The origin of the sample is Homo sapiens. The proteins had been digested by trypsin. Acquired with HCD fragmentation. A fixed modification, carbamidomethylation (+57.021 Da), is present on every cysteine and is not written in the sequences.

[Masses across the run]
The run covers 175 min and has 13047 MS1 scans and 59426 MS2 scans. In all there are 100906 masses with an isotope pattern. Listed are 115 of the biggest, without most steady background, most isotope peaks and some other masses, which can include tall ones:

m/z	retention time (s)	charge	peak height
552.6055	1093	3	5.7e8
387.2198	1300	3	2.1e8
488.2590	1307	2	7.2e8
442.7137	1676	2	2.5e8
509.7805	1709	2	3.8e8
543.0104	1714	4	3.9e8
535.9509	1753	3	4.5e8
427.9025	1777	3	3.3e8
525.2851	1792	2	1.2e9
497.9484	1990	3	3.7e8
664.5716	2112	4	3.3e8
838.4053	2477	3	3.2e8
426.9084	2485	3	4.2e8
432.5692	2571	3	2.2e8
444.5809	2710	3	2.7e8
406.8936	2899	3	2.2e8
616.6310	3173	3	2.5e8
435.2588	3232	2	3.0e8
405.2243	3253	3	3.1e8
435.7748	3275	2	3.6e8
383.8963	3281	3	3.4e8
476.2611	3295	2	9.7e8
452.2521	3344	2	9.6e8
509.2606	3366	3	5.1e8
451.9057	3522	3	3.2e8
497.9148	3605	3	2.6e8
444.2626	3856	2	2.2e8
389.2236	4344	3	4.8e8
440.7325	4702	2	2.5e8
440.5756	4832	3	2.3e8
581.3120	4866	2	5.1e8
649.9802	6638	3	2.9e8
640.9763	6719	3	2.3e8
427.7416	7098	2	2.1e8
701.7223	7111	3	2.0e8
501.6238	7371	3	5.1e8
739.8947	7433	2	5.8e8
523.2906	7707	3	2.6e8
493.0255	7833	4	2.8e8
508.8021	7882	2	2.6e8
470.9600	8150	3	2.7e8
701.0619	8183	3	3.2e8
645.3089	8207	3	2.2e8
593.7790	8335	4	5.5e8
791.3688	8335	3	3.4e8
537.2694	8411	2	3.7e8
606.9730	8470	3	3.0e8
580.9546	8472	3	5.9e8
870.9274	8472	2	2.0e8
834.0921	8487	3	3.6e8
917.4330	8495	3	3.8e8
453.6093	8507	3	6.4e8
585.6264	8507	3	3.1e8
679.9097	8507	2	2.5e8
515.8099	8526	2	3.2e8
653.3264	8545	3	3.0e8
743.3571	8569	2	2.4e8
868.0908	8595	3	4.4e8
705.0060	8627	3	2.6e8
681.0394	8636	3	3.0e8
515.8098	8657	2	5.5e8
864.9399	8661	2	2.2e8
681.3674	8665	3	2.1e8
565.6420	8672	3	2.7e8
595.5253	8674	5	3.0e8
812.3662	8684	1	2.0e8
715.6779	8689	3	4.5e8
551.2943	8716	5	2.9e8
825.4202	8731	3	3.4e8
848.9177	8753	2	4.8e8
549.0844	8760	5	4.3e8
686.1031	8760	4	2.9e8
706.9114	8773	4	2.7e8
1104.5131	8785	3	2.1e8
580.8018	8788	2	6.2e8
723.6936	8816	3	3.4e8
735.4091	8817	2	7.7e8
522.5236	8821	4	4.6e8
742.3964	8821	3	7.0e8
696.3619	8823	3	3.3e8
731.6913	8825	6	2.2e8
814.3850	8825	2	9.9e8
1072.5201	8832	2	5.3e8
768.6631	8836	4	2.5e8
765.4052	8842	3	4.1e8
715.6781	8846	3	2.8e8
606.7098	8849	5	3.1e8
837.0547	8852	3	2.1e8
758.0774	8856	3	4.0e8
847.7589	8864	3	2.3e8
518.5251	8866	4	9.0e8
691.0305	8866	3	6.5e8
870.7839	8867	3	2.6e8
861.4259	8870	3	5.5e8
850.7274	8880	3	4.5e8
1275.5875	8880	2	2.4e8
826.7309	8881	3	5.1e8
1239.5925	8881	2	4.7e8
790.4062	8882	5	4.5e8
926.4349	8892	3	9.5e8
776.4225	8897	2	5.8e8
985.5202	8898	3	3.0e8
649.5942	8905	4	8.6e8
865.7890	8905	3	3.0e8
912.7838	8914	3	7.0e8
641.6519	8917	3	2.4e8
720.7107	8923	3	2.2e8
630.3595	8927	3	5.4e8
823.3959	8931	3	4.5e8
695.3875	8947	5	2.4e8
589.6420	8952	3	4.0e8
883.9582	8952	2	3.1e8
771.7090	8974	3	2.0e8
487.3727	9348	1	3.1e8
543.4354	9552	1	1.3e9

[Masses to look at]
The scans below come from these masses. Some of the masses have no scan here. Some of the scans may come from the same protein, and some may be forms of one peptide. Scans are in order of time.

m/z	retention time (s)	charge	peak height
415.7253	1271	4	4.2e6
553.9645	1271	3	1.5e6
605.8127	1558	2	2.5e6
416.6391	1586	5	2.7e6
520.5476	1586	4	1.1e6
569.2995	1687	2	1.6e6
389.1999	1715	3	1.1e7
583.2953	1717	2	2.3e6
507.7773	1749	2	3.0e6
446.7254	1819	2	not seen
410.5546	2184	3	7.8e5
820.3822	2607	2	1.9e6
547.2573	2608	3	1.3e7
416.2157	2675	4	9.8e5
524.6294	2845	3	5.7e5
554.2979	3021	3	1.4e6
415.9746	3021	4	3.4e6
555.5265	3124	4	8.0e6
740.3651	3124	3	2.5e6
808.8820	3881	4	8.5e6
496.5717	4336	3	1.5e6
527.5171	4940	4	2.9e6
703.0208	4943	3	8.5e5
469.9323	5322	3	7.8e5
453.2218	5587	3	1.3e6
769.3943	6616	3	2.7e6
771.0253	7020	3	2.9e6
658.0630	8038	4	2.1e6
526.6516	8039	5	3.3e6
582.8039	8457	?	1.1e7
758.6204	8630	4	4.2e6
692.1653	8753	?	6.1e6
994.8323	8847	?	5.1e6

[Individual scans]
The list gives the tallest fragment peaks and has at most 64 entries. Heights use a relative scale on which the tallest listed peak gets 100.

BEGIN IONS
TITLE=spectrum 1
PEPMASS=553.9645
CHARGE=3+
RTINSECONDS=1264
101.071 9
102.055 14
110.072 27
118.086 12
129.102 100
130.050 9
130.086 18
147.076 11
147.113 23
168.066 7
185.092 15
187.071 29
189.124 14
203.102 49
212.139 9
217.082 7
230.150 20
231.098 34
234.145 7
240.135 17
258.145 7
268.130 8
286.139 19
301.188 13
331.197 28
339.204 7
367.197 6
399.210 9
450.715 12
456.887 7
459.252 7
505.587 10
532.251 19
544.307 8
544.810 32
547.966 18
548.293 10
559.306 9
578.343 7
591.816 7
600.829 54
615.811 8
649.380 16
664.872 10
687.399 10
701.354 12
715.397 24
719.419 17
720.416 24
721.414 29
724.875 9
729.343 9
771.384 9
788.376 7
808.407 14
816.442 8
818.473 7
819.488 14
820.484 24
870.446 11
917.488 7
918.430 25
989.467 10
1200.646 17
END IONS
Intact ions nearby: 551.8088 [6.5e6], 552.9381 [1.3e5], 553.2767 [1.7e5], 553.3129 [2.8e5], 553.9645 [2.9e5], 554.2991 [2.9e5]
Best match: TETKPSVTEKEVPSK (99%)
Fragment assignments:
mz,ion
102.055,imm. E
129.102,y1-H2O
130.086,y1-NH3
147.113,y1
203.102,a2
231.098,b2
234.145,y2
331.197,y3
459.252,y8++
547.966,precursor-H2O+++
548.293,precursor-NH3+++
559.306,y5
591.816,y11-H2O++
600.829,y11++
615.811,b11++
664.872,y12++
687.399,y6
715.397,y13++
816.442,y7
917.488,y8
1200.646,y11

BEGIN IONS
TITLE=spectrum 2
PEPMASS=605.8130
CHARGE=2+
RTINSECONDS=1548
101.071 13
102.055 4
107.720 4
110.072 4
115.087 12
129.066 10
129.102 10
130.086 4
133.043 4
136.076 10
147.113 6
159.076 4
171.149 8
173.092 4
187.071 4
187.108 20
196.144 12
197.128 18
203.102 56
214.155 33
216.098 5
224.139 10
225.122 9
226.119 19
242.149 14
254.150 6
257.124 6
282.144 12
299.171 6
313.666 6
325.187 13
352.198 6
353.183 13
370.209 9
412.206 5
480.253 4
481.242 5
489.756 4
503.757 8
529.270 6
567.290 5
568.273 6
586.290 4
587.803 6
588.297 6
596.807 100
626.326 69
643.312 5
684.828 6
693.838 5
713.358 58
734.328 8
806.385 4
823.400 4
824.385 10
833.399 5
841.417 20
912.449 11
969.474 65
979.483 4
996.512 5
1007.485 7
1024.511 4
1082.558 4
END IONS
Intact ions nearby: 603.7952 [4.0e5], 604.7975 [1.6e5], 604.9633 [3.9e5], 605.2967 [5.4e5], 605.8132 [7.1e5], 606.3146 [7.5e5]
Best match: QLGAQSPGREPA (99%)
Fragment assignments:
mz,ion
101.071,a1
102.055,imm. E
129.066,int. GA
187.108,y2
214.155,a2
216.098,int. QS
224.139,b2-H2O
225.122,b2-NH3
242.149,b2
257.124,int. GAQ
282.144,b3-NH3
299.171,b3
313.666,y6++
352.198,b4-H2O
353.183,b4-NH3
370.209,b4
412.206,y8-H2O++
480.253,b5-H2O
481.242,b5-NH3
503.757,b10-H2O++
529.270,y5
567.290,b6-H2O
568.273,b6-NH3
596.807,precursor-H2O++
626.326,y6
713.358,y7
823.400,y8-H2O
824.385,y8-NH3
841.417,y8
912.449,y9
969.474,y10
1007.485,b10-NH3
1024.511,b10
1082.558,y11

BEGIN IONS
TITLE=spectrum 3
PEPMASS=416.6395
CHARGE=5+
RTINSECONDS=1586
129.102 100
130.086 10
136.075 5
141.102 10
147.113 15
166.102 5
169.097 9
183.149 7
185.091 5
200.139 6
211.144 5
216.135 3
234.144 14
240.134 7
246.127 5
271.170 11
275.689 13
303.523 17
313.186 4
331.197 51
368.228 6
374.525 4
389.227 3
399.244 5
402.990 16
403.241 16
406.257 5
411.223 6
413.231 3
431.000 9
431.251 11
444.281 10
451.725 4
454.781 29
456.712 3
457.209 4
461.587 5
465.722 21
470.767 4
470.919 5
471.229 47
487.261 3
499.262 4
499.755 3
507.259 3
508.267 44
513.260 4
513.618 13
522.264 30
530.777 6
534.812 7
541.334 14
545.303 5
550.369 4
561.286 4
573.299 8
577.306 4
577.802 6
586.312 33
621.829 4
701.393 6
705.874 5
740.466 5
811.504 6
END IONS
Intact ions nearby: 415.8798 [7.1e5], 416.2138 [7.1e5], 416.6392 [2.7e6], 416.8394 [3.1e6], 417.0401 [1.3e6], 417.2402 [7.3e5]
Best match: QRADSRESLKPAAKPLPSK (99%)
Fragment assignments:
mz,ion
129.102,y1-H2O
130.086,y1-NH3
141.102,int. PA-CO
147.113,y1
166.102,y3++
169.097,int. PA
183.149,int. PL-CO
185.091,int. PS
200.139,int. AK
211.144,int. PL
216.135,y2-H2O
234.144,y2
240.134,int. PAA
271.170,y5++
303.523,y9+++
313.186,y3-H2O
331.197,y3
368.228,int. KPAA
406.257,y8++
413.231,precursor-NH3^5
444.281,y4
454.781,y9++
457.209,b8-NH3++
465.722,b8++
470.919,b13+++
471.229,b4
513.260,b9-H2O++
513.618,b14+++
522.264,b9++
541.334,y5
577.306,b10-H2O++
577.802,b10-NH3++
586.312,b10++
705.874,b13++
740.466,y7
811.504,y8

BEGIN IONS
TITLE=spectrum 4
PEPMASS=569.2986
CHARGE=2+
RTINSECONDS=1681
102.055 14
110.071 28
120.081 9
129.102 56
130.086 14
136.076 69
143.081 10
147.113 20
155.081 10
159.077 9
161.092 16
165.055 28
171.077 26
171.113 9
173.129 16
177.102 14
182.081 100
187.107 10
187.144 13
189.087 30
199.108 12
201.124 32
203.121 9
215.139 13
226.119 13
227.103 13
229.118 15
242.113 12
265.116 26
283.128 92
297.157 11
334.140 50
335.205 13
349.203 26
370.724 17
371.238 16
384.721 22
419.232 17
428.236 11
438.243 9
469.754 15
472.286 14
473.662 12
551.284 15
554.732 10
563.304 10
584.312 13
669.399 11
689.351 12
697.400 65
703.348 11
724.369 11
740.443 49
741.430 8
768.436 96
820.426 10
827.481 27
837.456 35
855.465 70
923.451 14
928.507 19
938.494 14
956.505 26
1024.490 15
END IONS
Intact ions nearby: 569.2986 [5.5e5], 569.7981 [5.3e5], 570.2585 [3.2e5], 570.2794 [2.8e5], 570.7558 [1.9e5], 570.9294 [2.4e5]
Best match: ITRTPQASTY (99%)
Fragment assignments:
mz,ion
136.076,imm. Y
159.077,int. AS
161.092,int. ST-CO
171.077,int. ST-H2O
171.113,int. TP-CO
182.081,y1
187.144,a2
189.087,int. ST
199.108,int. TP
215.139,b2
226.119,int. PQ
265.116,y2-H2O
283.128,y2
297.157,int. PQA
349.203,b6++
371.238,b3
384.721,b7++
419.232,b8-H2O++
428.236,b8++
469.754,b9-H2O++
472.286,b4
669.399,a6
697.400,b6
740.443,a7
768.436,b7
837.456,b8-H2O
855.465,b8
923.451,y8
938.494,b9-H2O
956.505,b9

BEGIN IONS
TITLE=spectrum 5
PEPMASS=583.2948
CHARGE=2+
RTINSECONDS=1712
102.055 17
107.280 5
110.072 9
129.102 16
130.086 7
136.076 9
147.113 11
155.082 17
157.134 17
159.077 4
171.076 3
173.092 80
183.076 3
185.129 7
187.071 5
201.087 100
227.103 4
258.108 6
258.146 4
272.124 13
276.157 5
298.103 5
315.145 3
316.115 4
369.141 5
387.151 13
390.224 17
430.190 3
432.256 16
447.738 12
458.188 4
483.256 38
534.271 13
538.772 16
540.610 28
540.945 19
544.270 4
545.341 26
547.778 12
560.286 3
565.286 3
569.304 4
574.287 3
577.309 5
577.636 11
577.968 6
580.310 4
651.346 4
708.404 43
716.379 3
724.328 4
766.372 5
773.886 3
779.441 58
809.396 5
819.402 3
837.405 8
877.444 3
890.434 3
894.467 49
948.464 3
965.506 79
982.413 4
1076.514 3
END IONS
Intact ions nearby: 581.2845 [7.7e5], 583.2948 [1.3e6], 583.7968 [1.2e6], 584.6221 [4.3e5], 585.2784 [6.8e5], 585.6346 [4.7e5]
Best match: AEADAYIREK (99%)
Fragment assignments:
mz,ion
102.055,imm. E
129.102,y1-H2O
130.086,y1-NH3
136.076,imm. Y
147.113,y1
159.077,int. AD-CO
173.092,a2
183.076,b2-H2O
187.071,int. AD
201.087,b2
258.108,int. ADA
258.146,y2-H2O
272.124,b3
276.157,y2
298.103,int. EAD-H2O
316.115,int. EAD
369.141,b4-H2O
387.151,b4
390.224,y6++
430.190,a5
432.256,y3
447.738,y7++
458.188,b5
483.256,y8++
538.772,y9-H2O++
545.341,y4
547.778,y9++
574.287,precursor-H2O++
708.404,y5
779.441,y6
877.444,y7-NH3
890.434,b8
894.467,y7
965.506,y8

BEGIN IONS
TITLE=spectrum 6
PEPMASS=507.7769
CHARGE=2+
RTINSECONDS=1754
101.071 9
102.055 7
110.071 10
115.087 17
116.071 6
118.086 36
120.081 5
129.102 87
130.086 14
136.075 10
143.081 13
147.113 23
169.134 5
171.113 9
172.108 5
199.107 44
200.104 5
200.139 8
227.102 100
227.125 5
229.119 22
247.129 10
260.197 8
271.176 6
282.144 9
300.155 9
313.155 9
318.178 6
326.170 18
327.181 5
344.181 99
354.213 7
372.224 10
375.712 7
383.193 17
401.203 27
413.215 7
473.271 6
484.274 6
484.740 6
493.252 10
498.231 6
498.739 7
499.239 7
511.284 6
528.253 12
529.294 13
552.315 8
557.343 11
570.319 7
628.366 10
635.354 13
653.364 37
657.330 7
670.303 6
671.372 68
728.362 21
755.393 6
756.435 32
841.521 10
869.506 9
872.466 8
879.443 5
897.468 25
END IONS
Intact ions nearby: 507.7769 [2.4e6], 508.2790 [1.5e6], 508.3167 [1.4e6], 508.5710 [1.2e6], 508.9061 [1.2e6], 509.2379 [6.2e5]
Best match: AAKPTTTPEV (95%)
Fragment assignments:
mz,ion
102.055,imm. E
115.087,a2
118.086,y1
143.081,b2
229.119,y2-H2O
247.129,y2
271.176,b3
282.144,int. PTT-H2O
300.155,int. PTT
326.170,y3-H2O
327.181,b7-H2O++
344.181,y3
375.712,b8-H2O++
401.203,int. PTTT
552.315,b6-H2O
570.319,b6
653.364,b7-H2O
671.372,b7
872.466,y8
897.468,b9

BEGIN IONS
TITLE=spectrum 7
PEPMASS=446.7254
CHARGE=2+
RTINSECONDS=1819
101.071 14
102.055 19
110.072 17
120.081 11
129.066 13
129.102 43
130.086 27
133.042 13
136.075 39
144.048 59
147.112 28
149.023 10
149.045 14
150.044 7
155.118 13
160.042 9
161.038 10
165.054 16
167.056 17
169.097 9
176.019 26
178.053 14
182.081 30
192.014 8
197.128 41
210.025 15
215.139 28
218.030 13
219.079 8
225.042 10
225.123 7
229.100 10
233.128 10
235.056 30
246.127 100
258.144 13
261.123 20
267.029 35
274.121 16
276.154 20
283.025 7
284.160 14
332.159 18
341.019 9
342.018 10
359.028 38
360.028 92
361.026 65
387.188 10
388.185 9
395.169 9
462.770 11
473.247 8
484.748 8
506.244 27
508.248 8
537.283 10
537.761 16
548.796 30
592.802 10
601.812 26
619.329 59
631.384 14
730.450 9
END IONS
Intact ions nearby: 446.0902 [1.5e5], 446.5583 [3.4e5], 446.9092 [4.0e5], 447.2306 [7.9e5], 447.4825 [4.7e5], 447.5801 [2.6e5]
Best match: CIITEEK (98%)
Fragment assignments:
mz,ion
102.055,imm. E
129.102,y1-H2O
130.086,y1-NH3
133.042,a1
147.112,y1
246.127,a2
258.144,y2-H2O
274.121,b2
276.154,y2
387.188,y3-H2O
506.244,y4
619.329,y5

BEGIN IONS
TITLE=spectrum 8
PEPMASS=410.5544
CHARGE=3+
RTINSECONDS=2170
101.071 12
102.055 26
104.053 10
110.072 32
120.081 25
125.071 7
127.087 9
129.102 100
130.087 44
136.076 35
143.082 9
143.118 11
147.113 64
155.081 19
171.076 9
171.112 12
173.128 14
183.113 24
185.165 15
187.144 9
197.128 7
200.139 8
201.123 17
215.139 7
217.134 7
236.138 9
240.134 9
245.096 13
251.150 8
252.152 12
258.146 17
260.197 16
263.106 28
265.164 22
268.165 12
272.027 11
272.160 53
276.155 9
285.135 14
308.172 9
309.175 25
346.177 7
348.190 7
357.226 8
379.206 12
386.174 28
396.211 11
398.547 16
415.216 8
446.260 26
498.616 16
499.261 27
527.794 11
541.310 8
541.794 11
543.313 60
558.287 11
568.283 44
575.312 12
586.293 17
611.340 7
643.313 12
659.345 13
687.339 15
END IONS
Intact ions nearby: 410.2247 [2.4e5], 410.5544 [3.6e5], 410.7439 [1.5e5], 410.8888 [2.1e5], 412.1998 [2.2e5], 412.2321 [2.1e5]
Best match: NRDLSTPGLEK (99%)
Fragment assignments:
mz,ion
102.055,imm. E
129.102,y1-H2O
130.087,y1-NH3
147.113,y1
258.146,y2-H2O
268.165,int. PGL
272.160,y5++
276.155,y2
285.135,b5-NH3++
386.174,b3
446.260,y4
499.261,b4
543.313,y5
568.283,b5-H2O
586.293,b5
659.345,a6
687.339,b6

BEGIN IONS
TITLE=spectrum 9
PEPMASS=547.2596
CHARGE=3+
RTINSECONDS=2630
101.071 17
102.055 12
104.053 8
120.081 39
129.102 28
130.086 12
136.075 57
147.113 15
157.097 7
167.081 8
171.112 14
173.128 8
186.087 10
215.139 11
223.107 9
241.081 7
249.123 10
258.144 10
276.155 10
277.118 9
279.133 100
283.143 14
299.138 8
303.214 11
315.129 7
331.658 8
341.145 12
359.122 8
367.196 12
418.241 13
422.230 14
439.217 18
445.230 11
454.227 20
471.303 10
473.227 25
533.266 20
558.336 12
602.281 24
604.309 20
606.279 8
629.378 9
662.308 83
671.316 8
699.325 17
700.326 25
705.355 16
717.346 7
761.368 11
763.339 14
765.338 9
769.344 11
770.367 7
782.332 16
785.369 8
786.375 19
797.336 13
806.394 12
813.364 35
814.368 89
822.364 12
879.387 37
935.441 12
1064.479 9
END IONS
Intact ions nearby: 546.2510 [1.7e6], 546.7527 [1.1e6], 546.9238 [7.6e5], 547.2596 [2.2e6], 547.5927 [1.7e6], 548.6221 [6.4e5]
Best match: TTRTSDVGGYYYEK (99%)
Fragment assignments:
mz,ion
102.055,imm. E
129.102,y1-H2O
130.086,y1-NH3
136.075,imm. Y
147.113,y1
258.144,y2-H2O
276.155,y2
331.658,b6++
439.217,y3
602.281,y4
662.308,b6
765.338,y5
822.364,y6
879.387,y7

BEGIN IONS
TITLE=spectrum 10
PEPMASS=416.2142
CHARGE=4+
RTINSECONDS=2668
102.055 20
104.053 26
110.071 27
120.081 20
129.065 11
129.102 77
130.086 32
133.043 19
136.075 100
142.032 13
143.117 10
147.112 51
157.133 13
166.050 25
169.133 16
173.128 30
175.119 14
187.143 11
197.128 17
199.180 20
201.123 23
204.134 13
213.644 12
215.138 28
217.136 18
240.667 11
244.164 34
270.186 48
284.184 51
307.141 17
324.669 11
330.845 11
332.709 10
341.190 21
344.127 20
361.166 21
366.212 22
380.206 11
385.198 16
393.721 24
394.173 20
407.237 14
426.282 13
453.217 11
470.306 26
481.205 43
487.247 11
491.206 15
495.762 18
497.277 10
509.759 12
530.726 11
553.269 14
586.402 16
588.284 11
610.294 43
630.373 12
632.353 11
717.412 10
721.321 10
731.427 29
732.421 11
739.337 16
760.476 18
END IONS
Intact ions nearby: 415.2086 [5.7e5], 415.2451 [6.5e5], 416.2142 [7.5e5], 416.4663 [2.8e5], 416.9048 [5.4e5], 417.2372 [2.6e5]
Best match: LLRSPPQMEGPDHGK (99%)
Fragment assignments:
mz,ion
102.055,imm. E
104.053,imm. M
110.071,imm. H
129.102,y1-H2O
130.086,y1-NH3
147.112,y1
199.180,a2
204.134,y2
284.184,b5++
332.709,b6++
341.190,y3
361.166,y7-H2O++
470.306,b4
491.206,y9-NH3++
553.269,y5
610.294,y6
721.321,y7-H2O
739.337,y7

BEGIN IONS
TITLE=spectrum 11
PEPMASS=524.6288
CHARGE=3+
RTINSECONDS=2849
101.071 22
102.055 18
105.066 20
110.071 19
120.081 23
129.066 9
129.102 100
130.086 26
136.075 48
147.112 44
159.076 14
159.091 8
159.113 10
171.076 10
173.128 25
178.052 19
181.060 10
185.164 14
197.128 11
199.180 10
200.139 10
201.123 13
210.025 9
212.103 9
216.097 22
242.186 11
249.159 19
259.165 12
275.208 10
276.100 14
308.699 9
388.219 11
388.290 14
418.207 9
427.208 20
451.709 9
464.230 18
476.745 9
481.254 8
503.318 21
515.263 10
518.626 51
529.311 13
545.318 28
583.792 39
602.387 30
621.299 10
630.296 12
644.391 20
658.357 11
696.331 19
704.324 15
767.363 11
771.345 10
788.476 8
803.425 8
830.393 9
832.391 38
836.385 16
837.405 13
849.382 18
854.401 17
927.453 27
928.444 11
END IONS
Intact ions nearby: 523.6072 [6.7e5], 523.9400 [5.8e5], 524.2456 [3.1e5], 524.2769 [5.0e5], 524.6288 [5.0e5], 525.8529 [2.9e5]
Best match: QLERGEASVVDLKK (90%)
Fragment assignments:
mz,ion
101.071,a1
102.055,imm. E
129.102,y1-H2O
130.086,y1-NH3
147.112,y1
275.208,y2
388.290,y3
427.208,b8-H2O++
476.745,b9-H2O++
503.318,y4
518.626,precursor-H2O+++
583.792,b11-H2O++
602.387,y5
696.331,b6-NH3
767.363,b7-NH3
788.476,y7
854.401,b8-NH3

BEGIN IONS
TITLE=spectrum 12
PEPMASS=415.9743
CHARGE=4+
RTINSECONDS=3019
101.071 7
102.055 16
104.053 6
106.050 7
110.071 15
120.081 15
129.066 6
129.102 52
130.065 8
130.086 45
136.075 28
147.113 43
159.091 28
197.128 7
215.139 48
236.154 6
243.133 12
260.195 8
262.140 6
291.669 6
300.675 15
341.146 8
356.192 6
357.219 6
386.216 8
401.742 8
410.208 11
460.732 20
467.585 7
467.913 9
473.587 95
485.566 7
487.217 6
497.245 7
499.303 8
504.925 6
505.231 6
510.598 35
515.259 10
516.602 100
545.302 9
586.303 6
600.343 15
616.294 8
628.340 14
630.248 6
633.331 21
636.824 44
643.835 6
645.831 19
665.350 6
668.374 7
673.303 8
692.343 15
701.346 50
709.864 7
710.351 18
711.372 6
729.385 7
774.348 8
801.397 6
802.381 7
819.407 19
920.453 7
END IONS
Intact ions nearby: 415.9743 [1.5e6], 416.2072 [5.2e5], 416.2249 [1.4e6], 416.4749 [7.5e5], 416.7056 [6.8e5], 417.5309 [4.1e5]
Best match: LETRQITWSRGADK (99%)
Fragment assignments:
mz,ion
101.071,imm. Q
102.055,imm. E
129.066,int. GA
129.102,y1-H2O
130.086,y1-NH3
147.113,y1
159.091,imm. W
215.139,a2
243.133,b2
262.140,y2
386.216,int. TRQ
410.208,y7++
460.732,y8++
473.587,y12+++
515.259,int. ETRQ
516.602,y13+++
600.343,a5
628.340,b5
633.331,y6
801.397,y7-H2O
802.381,y7-NH3
819.407,y7
920.453,y8

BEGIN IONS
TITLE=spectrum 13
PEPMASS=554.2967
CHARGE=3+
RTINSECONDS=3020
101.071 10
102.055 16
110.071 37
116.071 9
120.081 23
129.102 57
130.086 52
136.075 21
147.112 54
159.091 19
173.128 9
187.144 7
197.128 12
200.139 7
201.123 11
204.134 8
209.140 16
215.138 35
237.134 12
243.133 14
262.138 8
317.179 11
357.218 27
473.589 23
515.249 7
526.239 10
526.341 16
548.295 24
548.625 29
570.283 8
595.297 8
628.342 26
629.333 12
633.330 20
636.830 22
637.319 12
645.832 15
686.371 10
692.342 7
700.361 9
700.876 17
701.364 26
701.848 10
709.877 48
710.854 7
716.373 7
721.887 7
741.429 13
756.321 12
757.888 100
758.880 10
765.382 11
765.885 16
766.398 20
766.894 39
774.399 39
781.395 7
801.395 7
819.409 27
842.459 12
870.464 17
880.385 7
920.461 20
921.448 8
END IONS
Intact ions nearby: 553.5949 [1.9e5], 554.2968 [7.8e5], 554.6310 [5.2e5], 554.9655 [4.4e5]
Same neutral mass as scan 12, in a different charge state and at about the same time. Shared peaks include that scan's b2, b5, y1, y2, y6, y7, y8 and y12+++.
Best match: LETRQITWSRGADK (99%)
Fragment assignments:
mz,ion
101.071,imm. Q
102.055,imm. E
129.102,y1-H2O
130.086,y1-NH3
147.112,y1
159.091,imm. W
215.138,a2
243.133,b2
262.138,y2
473.589,y12+++
548.295,precursor-H2O+++
548.625,precursor-NH3+++
628.342,b5
633.330,y6
700.876,y12-H2O++
701.364,y12-NH3++
709.877,y12++
741.429,b6
757.888,b13++
765.885,y13-NH3++
774.399,y13++
801.395,y7-H2O
819.409,y7
920.461,y8

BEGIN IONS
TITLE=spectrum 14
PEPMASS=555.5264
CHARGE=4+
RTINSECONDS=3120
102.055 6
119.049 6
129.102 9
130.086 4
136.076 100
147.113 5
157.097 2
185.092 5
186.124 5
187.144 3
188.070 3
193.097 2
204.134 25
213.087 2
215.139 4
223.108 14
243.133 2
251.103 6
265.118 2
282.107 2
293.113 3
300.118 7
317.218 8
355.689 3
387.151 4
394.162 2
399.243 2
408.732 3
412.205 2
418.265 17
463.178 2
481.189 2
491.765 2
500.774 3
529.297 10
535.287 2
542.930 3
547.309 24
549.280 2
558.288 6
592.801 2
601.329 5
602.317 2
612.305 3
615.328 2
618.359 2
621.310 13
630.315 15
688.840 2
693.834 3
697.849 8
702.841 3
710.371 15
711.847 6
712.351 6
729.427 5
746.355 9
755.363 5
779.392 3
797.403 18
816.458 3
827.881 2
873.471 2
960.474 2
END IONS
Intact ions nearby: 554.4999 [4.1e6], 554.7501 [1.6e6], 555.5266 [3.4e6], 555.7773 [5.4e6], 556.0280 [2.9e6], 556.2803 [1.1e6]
Best match: IERTTKSPSDSGYSYETIGK (99%)
Fragment assignments:
mz,ion
102.055,imm. E
129.102,y1-H2O
130.086,y1-NH3
136.076,imm. Y
147.113,y1
157.097,int. SP-CO
185.092,int. SP
186.124,y2-H2O
204.134,y2
215.139,a2
223.108,int. YS-CO
243.133,b2
251.103,int. YS
265.118,int. YE-CO
282.107,int. PSD-H2O
293.113,int. YE
300.118,int. PSD
317.218,y3
355.689,y6++
387.151,int. SPSD
394.162,int. YET
408.732,b7++
418.265,y4
481.189,int. SYET
491.765,b9-H2O++
500.774,b9++
529.297,y5-H2O
547.309,y5
549.280,b10-H2O++
558.288,b10++
592.801,b11-H2O++
601.329,b5
621.310,b12-H2O++
630.315,b12++
702.841,b13-H2O++
710.371,y6
711.847,b13++
712.351,b13++ isotope
729.427,b6
746.355,b14-H2O++
755.363,b14++
779.392,y7-H2O
797.403,y7
816.458,b7
827.881,b15-H2O++
960.474,y8

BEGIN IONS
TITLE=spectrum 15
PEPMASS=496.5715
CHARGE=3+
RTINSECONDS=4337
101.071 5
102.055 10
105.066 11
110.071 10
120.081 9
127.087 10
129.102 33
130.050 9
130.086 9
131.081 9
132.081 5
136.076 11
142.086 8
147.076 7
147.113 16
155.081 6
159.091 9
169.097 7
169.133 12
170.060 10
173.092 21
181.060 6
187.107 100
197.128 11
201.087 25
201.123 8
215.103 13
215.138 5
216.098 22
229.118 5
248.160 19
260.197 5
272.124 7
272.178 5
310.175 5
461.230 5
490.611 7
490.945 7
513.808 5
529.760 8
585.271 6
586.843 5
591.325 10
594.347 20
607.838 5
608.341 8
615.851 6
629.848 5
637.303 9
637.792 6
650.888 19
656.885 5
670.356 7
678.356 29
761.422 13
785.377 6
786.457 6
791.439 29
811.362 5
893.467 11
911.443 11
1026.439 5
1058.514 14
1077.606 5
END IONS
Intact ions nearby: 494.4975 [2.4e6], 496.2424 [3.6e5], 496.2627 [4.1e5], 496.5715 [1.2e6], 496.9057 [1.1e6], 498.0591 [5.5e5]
Best match: DVSQFGSFKEDTK (85%)
Fragment assignments:
mz,ion
101.071,imm. Q
102.055,imm. E
120.081,imm. F
129.102,y1-H2O
130.086,y1-NH3
147.113,y1
173.092,y3-H2O++
187.107,a2
215.103,b2
248.160,y2
529.760,y9++
585.271,y10-NH3++
637.303,y11++
911.443,y8
1058.514,y9

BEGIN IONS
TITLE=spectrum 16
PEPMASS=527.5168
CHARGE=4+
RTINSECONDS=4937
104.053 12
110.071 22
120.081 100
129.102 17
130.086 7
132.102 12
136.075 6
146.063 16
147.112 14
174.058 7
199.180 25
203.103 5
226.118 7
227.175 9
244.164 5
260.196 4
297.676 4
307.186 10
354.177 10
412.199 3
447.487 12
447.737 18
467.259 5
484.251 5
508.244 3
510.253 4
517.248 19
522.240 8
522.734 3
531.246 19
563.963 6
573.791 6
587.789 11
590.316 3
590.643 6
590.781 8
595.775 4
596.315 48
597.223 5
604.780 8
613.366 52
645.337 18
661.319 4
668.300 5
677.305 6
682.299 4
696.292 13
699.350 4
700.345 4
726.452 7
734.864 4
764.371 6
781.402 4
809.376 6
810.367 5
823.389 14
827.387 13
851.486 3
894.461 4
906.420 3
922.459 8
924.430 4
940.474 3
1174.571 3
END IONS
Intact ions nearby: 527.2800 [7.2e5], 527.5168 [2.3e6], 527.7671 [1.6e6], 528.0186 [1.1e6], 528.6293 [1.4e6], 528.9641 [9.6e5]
Best match: [+42.0106]-MFPQSRHSGSSHLPQQLK (99%)
Fragment assignments:
mz,ion
104.053,imm. M
110.071,imm. H
120.081,imm. F
129.102,y1-H2O
130.086,y1-NH3
146.063,a1
147.112,y1
174.058,b1
226.118,int. PQ
260.196,y2
307.186,y5++
354.177,int. PQQ
447.487,y16++++
447.737,y16++++ isotope
467.259,y8-NH3++
484.251,y17++++
531.246,b14+++
563.963,y15+++
596.315,y16+++
613.366,y5
645.337,y17+++
682.299,b12-H2O++
726.452,y6
924.430,b16++

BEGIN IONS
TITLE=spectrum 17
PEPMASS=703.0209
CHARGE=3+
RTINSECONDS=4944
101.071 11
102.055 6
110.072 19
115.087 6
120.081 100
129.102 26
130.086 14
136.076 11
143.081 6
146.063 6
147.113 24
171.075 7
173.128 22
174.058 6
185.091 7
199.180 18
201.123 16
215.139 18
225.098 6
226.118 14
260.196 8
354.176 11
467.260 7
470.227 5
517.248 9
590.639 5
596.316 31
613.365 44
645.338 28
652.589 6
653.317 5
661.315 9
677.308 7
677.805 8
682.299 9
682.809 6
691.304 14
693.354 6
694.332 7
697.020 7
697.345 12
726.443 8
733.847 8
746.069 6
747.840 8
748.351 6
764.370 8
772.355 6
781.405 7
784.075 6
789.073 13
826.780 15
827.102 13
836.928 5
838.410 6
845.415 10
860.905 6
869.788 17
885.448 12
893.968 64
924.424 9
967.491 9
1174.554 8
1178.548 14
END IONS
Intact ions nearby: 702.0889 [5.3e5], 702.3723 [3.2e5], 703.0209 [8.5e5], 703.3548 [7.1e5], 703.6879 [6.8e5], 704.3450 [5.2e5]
Same neutral mass as scan 16, in a different charge state and at about the same time. The peaks in common include scan 16's b1, b16++, y1, y2, y5, y6, y16+++ and y17+++.
Best match: [+42.0106]-MFPQSRHSGSSHLPQQLK (90%)
Fragment assignments:
mz,ion
101.071,imm. Q
110.072,imm. H
120.081,imm. F
129.102,y1-H2O
130.086,y1-NH3
146.063,a1
147.113,y1
174.058,b1
225.098,int. HS
226.118,int. PQ
260.196,y2
354.176,int. PQQ
467.260,y8-NH3++
596.316,y16+++
613.365,y5
645.338,y17+++
682.299,b12-H2O++
691.304,b12++
697.020,precursor-H2O+++
697.345,precursor-NH3+++
726.443,y6
747.840,b13++
772.355,b6-NH3
781.405,y14++
836.928,y15-NH3++
885.448,y16-NH3++
893.968,y16++
924.424,b16++
967.491,y17++

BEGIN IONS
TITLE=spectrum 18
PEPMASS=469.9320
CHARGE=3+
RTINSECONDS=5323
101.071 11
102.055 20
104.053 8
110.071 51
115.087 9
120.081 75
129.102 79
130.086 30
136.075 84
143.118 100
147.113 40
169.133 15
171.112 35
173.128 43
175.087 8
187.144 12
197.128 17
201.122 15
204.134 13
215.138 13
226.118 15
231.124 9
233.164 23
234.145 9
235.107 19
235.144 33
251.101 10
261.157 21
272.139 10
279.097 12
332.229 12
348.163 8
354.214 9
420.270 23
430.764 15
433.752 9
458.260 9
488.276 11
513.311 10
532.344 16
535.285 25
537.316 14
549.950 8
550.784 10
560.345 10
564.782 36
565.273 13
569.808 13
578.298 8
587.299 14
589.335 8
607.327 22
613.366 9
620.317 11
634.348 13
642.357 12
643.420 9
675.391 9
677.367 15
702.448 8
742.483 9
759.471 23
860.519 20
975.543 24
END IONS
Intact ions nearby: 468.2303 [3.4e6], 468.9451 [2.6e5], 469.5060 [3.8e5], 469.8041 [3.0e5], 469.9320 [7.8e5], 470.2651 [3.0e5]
Best match: GIVYDTGGLSIKGK (99%)
Fragment assignments:
mz,ion
129.102,y1-H2O
130.086,y1-NH3
136.075,imm. Y
143.118,a2
147.113,y1
171.112,b2
204.134,y2
332.229,y3
430.764,y9++
488.276,y10++
532.344,y5
569.808,y11++
702.448,y7
759.471,y8
860.519,y9
975.543,y10

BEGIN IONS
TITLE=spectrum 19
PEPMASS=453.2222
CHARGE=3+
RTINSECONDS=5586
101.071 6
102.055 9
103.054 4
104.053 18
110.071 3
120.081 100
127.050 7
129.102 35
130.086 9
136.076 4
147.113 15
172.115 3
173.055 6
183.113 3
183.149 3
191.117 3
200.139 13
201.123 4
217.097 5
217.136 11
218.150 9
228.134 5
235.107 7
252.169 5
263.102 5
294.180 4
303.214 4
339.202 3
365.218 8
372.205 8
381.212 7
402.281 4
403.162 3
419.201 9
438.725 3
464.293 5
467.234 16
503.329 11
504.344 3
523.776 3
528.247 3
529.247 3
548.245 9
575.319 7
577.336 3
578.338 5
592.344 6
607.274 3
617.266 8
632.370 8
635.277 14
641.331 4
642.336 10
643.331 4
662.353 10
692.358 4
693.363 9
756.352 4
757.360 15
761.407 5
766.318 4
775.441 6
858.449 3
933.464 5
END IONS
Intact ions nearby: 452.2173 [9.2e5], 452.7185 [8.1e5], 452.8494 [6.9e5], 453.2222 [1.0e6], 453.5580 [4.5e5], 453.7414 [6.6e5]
Best match: RFDESMQVFAK (99%)
Fragment assignments:
mz,ion
101.071,imm. Q
102.055,imm. E
104.053,imm. M
120.081,imm. F
129.102,y1-H2O
130.086,y1-NH3
147.113,y1
183.113,y3++
200.139,y2-H2O
201.123,y2-NH3
218.150,y2
228.134,int. QV
235.107,int. FD-CO
263.102,int. FD
365.218,y3
419.201,b3
548.245,b4
575.319,y5-NH3
592.344,y5
617.266,b5-H2O
635.277,b5
766.318,b6

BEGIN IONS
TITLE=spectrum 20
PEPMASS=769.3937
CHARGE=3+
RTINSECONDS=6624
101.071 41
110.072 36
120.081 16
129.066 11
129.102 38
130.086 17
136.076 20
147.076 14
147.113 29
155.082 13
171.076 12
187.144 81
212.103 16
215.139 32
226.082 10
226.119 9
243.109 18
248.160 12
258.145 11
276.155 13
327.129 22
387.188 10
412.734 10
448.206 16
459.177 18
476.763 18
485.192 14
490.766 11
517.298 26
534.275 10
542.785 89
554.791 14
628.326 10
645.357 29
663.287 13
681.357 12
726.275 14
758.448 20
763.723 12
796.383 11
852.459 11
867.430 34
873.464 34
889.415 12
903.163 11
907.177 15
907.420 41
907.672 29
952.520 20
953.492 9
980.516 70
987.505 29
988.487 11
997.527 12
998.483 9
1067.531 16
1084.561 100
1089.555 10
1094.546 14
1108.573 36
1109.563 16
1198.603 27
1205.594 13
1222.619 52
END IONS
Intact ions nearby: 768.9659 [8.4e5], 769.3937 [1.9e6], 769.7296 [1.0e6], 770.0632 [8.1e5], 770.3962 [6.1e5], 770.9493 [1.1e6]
Best match: GAGPEIRDAIQNPNDIQLQEK (99%)
Fragment assignments:
mz,ion
101.071,a2
129.066,b2
129.102,y1-H2O
130.086,y1-NH3
147.113,y1
155.082,int. GP
212.103,int. NP
226.119,int. AGP
243.109,int. QN
258.145,y2-H2O
276.155,y2
327.129,int. PND
387.188,y3-NH3
490.766,b10++
517.298,y4
534.275,y9-NH3++
542.785,y9++
554.791,b11++
628.326,y5-NH3
645.357,y5
681.357,int. PNDIQL
763.723,precursor-NH3+++
867.430,b9
873.464,y7
952.520,a10
980.516,b10
987.505,y8
1067.531,y9-NH3
1084.561,y9
1089.555,y19++
1108.573,b11
1198.603,y10
1205.594,b12-NH3
1222.619,b12

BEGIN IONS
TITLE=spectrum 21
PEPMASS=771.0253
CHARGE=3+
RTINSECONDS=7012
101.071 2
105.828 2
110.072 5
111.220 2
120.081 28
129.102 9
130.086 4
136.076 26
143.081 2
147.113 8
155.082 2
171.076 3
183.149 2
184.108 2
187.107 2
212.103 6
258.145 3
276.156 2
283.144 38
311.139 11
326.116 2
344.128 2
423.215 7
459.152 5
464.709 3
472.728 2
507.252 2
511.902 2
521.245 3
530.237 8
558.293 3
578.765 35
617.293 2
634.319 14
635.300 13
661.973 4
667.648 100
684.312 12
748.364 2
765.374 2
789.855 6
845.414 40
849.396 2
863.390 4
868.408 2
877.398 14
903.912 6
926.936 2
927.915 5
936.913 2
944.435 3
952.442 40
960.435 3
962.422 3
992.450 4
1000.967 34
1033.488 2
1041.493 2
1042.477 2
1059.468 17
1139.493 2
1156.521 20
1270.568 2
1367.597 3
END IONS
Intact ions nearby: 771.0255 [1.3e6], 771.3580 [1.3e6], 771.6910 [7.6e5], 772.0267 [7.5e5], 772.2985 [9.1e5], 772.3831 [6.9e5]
Best match: FYPPGCRVTCIDPNPNFEK (99%)
Fragment assignments:
mz,ion
120.081,imm. F
129.102,y1-H2O
130.086,y1-NH3
136.076,imm. Y
147.113,y1
155.082,int. PG
184.108,int. PN-CO
212.103,int. PN
258.145,y2-H2O
276.156,y2
283.144,a2
311.139,b2
634.319,y5
635.300,y16+++
667.648,y17+++
748.364,y6
845.414,y7
903.912,y15++
952.442,y16++
960.435,y8
992.450,y17-NH3++
1000.967,y17++

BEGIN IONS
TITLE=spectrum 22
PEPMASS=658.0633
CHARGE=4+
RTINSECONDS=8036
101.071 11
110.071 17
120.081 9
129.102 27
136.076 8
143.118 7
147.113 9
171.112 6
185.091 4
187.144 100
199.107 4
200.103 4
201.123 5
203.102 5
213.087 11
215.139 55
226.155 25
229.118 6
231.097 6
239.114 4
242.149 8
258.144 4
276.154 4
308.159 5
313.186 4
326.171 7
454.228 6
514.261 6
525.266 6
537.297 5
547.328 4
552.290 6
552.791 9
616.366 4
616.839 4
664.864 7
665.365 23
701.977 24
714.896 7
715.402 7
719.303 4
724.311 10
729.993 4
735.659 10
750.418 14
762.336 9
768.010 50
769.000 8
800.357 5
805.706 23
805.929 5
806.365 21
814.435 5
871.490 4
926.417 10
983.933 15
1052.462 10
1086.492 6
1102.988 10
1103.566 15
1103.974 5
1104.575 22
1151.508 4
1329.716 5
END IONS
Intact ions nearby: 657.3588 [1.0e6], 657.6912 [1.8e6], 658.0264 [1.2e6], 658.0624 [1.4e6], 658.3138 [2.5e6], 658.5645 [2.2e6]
Best match: TLIPTHDSEVMREWYQETHEK (90%)
Fragment assignments:
mz,ion
101.071,imm. Q
110.071,imm. H
129.102,y1-H2O
136.076,imm. Y
147.113,y1
171.112,int. PT-CO
187.144,a2
199.107,int. PT
201.123,int. EV-CO
203.102,int. ET-CO
213.087,int. ET-H2O
215.139,b2
229.118,int. EV
231.097,int. ET
239.114,int. TH
258.144,y2-H2O
276.154,y2
514.261,y4
701.977,y16+++
735.659,y17+++
768.010,y18+++
805.706,y19+++
926.417,y14++
983.933,y15++
1052.462,y16++
1102.988,y17++
1151.508,y18++

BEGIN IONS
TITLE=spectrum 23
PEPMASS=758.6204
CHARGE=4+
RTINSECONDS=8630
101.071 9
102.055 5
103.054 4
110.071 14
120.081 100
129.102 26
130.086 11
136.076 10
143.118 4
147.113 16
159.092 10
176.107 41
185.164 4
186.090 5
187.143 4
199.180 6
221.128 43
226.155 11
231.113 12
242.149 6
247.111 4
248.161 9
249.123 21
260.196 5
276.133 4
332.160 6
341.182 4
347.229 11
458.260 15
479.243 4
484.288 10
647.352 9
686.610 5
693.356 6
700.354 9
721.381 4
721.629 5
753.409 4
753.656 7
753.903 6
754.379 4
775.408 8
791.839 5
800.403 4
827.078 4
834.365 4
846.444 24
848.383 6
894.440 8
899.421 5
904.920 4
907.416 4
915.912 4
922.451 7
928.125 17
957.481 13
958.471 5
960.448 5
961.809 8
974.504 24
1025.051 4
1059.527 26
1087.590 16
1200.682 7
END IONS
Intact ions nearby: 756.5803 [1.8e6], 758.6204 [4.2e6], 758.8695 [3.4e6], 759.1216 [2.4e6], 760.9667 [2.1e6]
Best match: FTTSDSCDRIKDEFQLLQAQYHSLK picked at isotope +1 (99%)
Fragment assignments:
mz,ion
101.071,imm. Q
102.055,imm. E
110.071,imm. H
120.081,imm. F
129.102,y1-H2O
130.086,y1-NH3
136.076,imm. Y
147.113,y1
221.128,a2
231.113,b2-H2O
242.149,int. QL
249.123,b2
260.196,y2
276.133,int. FQ
332.160,b3-H2O
347.229,y3
479.243,y8-NH3++
484.288,y4
647.352,y5
775.408,y6
827.078,y20+++
846.444,y7
894.440,y22+++
915.912,b15++
928.125,y23+++
957.481,y8-NH3
961.809,y24+++
974.504,y8
1087.590,y9
1200.682,y10

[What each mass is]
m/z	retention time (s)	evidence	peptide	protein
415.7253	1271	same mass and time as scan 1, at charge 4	TETKPSVTEKEVPSK	MAP1B
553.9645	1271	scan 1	TETKPSVTEKEVPSK	MAP1B
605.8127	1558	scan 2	QLGAQSPGREPA	MAP1B
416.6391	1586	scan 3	QRADSRESLKPAAKPLPSK	MAP1B
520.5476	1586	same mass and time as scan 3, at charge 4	QRADSRESLKPAAKPLPSK	MAP1B
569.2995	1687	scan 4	ITRTPQASTY	MAP1B
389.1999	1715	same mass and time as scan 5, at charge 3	AEADAYIREK	MAP1B
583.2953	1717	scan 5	AEADAYIREK	MAP1B
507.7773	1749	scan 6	AAKPTTTPEV	MAP1B
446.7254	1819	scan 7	CIITEEK	VPS39
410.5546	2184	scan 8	NRDLSTPGLEK	MAP1B
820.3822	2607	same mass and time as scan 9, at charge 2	TTRTSDVGGYYYEK	MAP1B
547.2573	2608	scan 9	TTRTSDVGGYYYEK	MAP1B
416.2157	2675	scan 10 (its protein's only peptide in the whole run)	LLRSPPQMEGPDHGK	NMNAT3 (rests on one peptide)
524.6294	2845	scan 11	QLERGEASVVDLKK	PDE1C
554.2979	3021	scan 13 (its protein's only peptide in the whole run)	LETRQITWSRGADK	PLCG1 (rests on one peptide)
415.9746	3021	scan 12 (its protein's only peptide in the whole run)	LETRQITWSRGADK	PLCG1 (rests on one peptide)
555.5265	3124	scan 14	IERTTKSPSDSGYSYETIGK	MAP1B
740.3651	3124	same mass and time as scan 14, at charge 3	IERTTKSPSDSGYSYETIGK	MAP1B
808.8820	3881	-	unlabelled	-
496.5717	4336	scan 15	DVSQFGSFKEDTK	MAP1B
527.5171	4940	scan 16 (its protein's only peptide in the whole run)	[+42.0106]-MFPQSRHSGSSHLPQQLK	TLE5 (rests on one peptide)
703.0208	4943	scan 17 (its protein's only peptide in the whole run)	[+42.0106]-MFPQSRHSGSSHLPQQLK	TLE5 (rests on one peptide)
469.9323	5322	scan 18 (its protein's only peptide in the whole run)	GIVYDTGGLSIKGK	NPEPL1 (rests on one peptide)
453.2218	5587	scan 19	RFDESMQVFAK	VPS39
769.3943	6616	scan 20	GAGPEIRDAIQNPNDIQLQEK	CYRIA
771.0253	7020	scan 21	FYPPGCRVTCIDPNPNFEK	TMT1A
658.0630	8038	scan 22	TLIPTHDSEVMREWYQETHEK	MAP1B
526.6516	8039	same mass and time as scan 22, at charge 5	TLIPTHDSEVMREWYQETHEK	MAP1B
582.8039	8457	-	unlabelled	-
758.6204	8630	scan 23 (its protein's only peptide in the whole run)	FTTSDSCDRIKDEFQLLQAQYHSLK picked at isotope +1	TLE5 (rests on one peptide)
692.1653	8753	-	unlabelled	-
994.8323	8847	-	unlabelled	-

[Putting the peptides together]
- Scans 1, 2, 3, 4, 5, 6, 8, 9, 14, 15 and 22: 11 peptides of Microtubule-associated protein 1B (MAP1B, P46821). These scans cover residues 537-555, 596-610, 980-989, 1071-1082, 1506-1518, 1848-1858, 1895-1928, 2048-2057, 2299-2308 and 2419-2439 of its 2468 residues.
- Scans 7 and 19: 2 peptides of Vam6/Vps39-like protein (VPS39, Q96JC1). These scans cover residues 361-371 and 844-850 of its 886 residues.
- Scans 16, 17 and 23: 2 peptides of TLE family member 5 (TLE5, Q08117). These scans cover residues 2-44 of its 197 residues.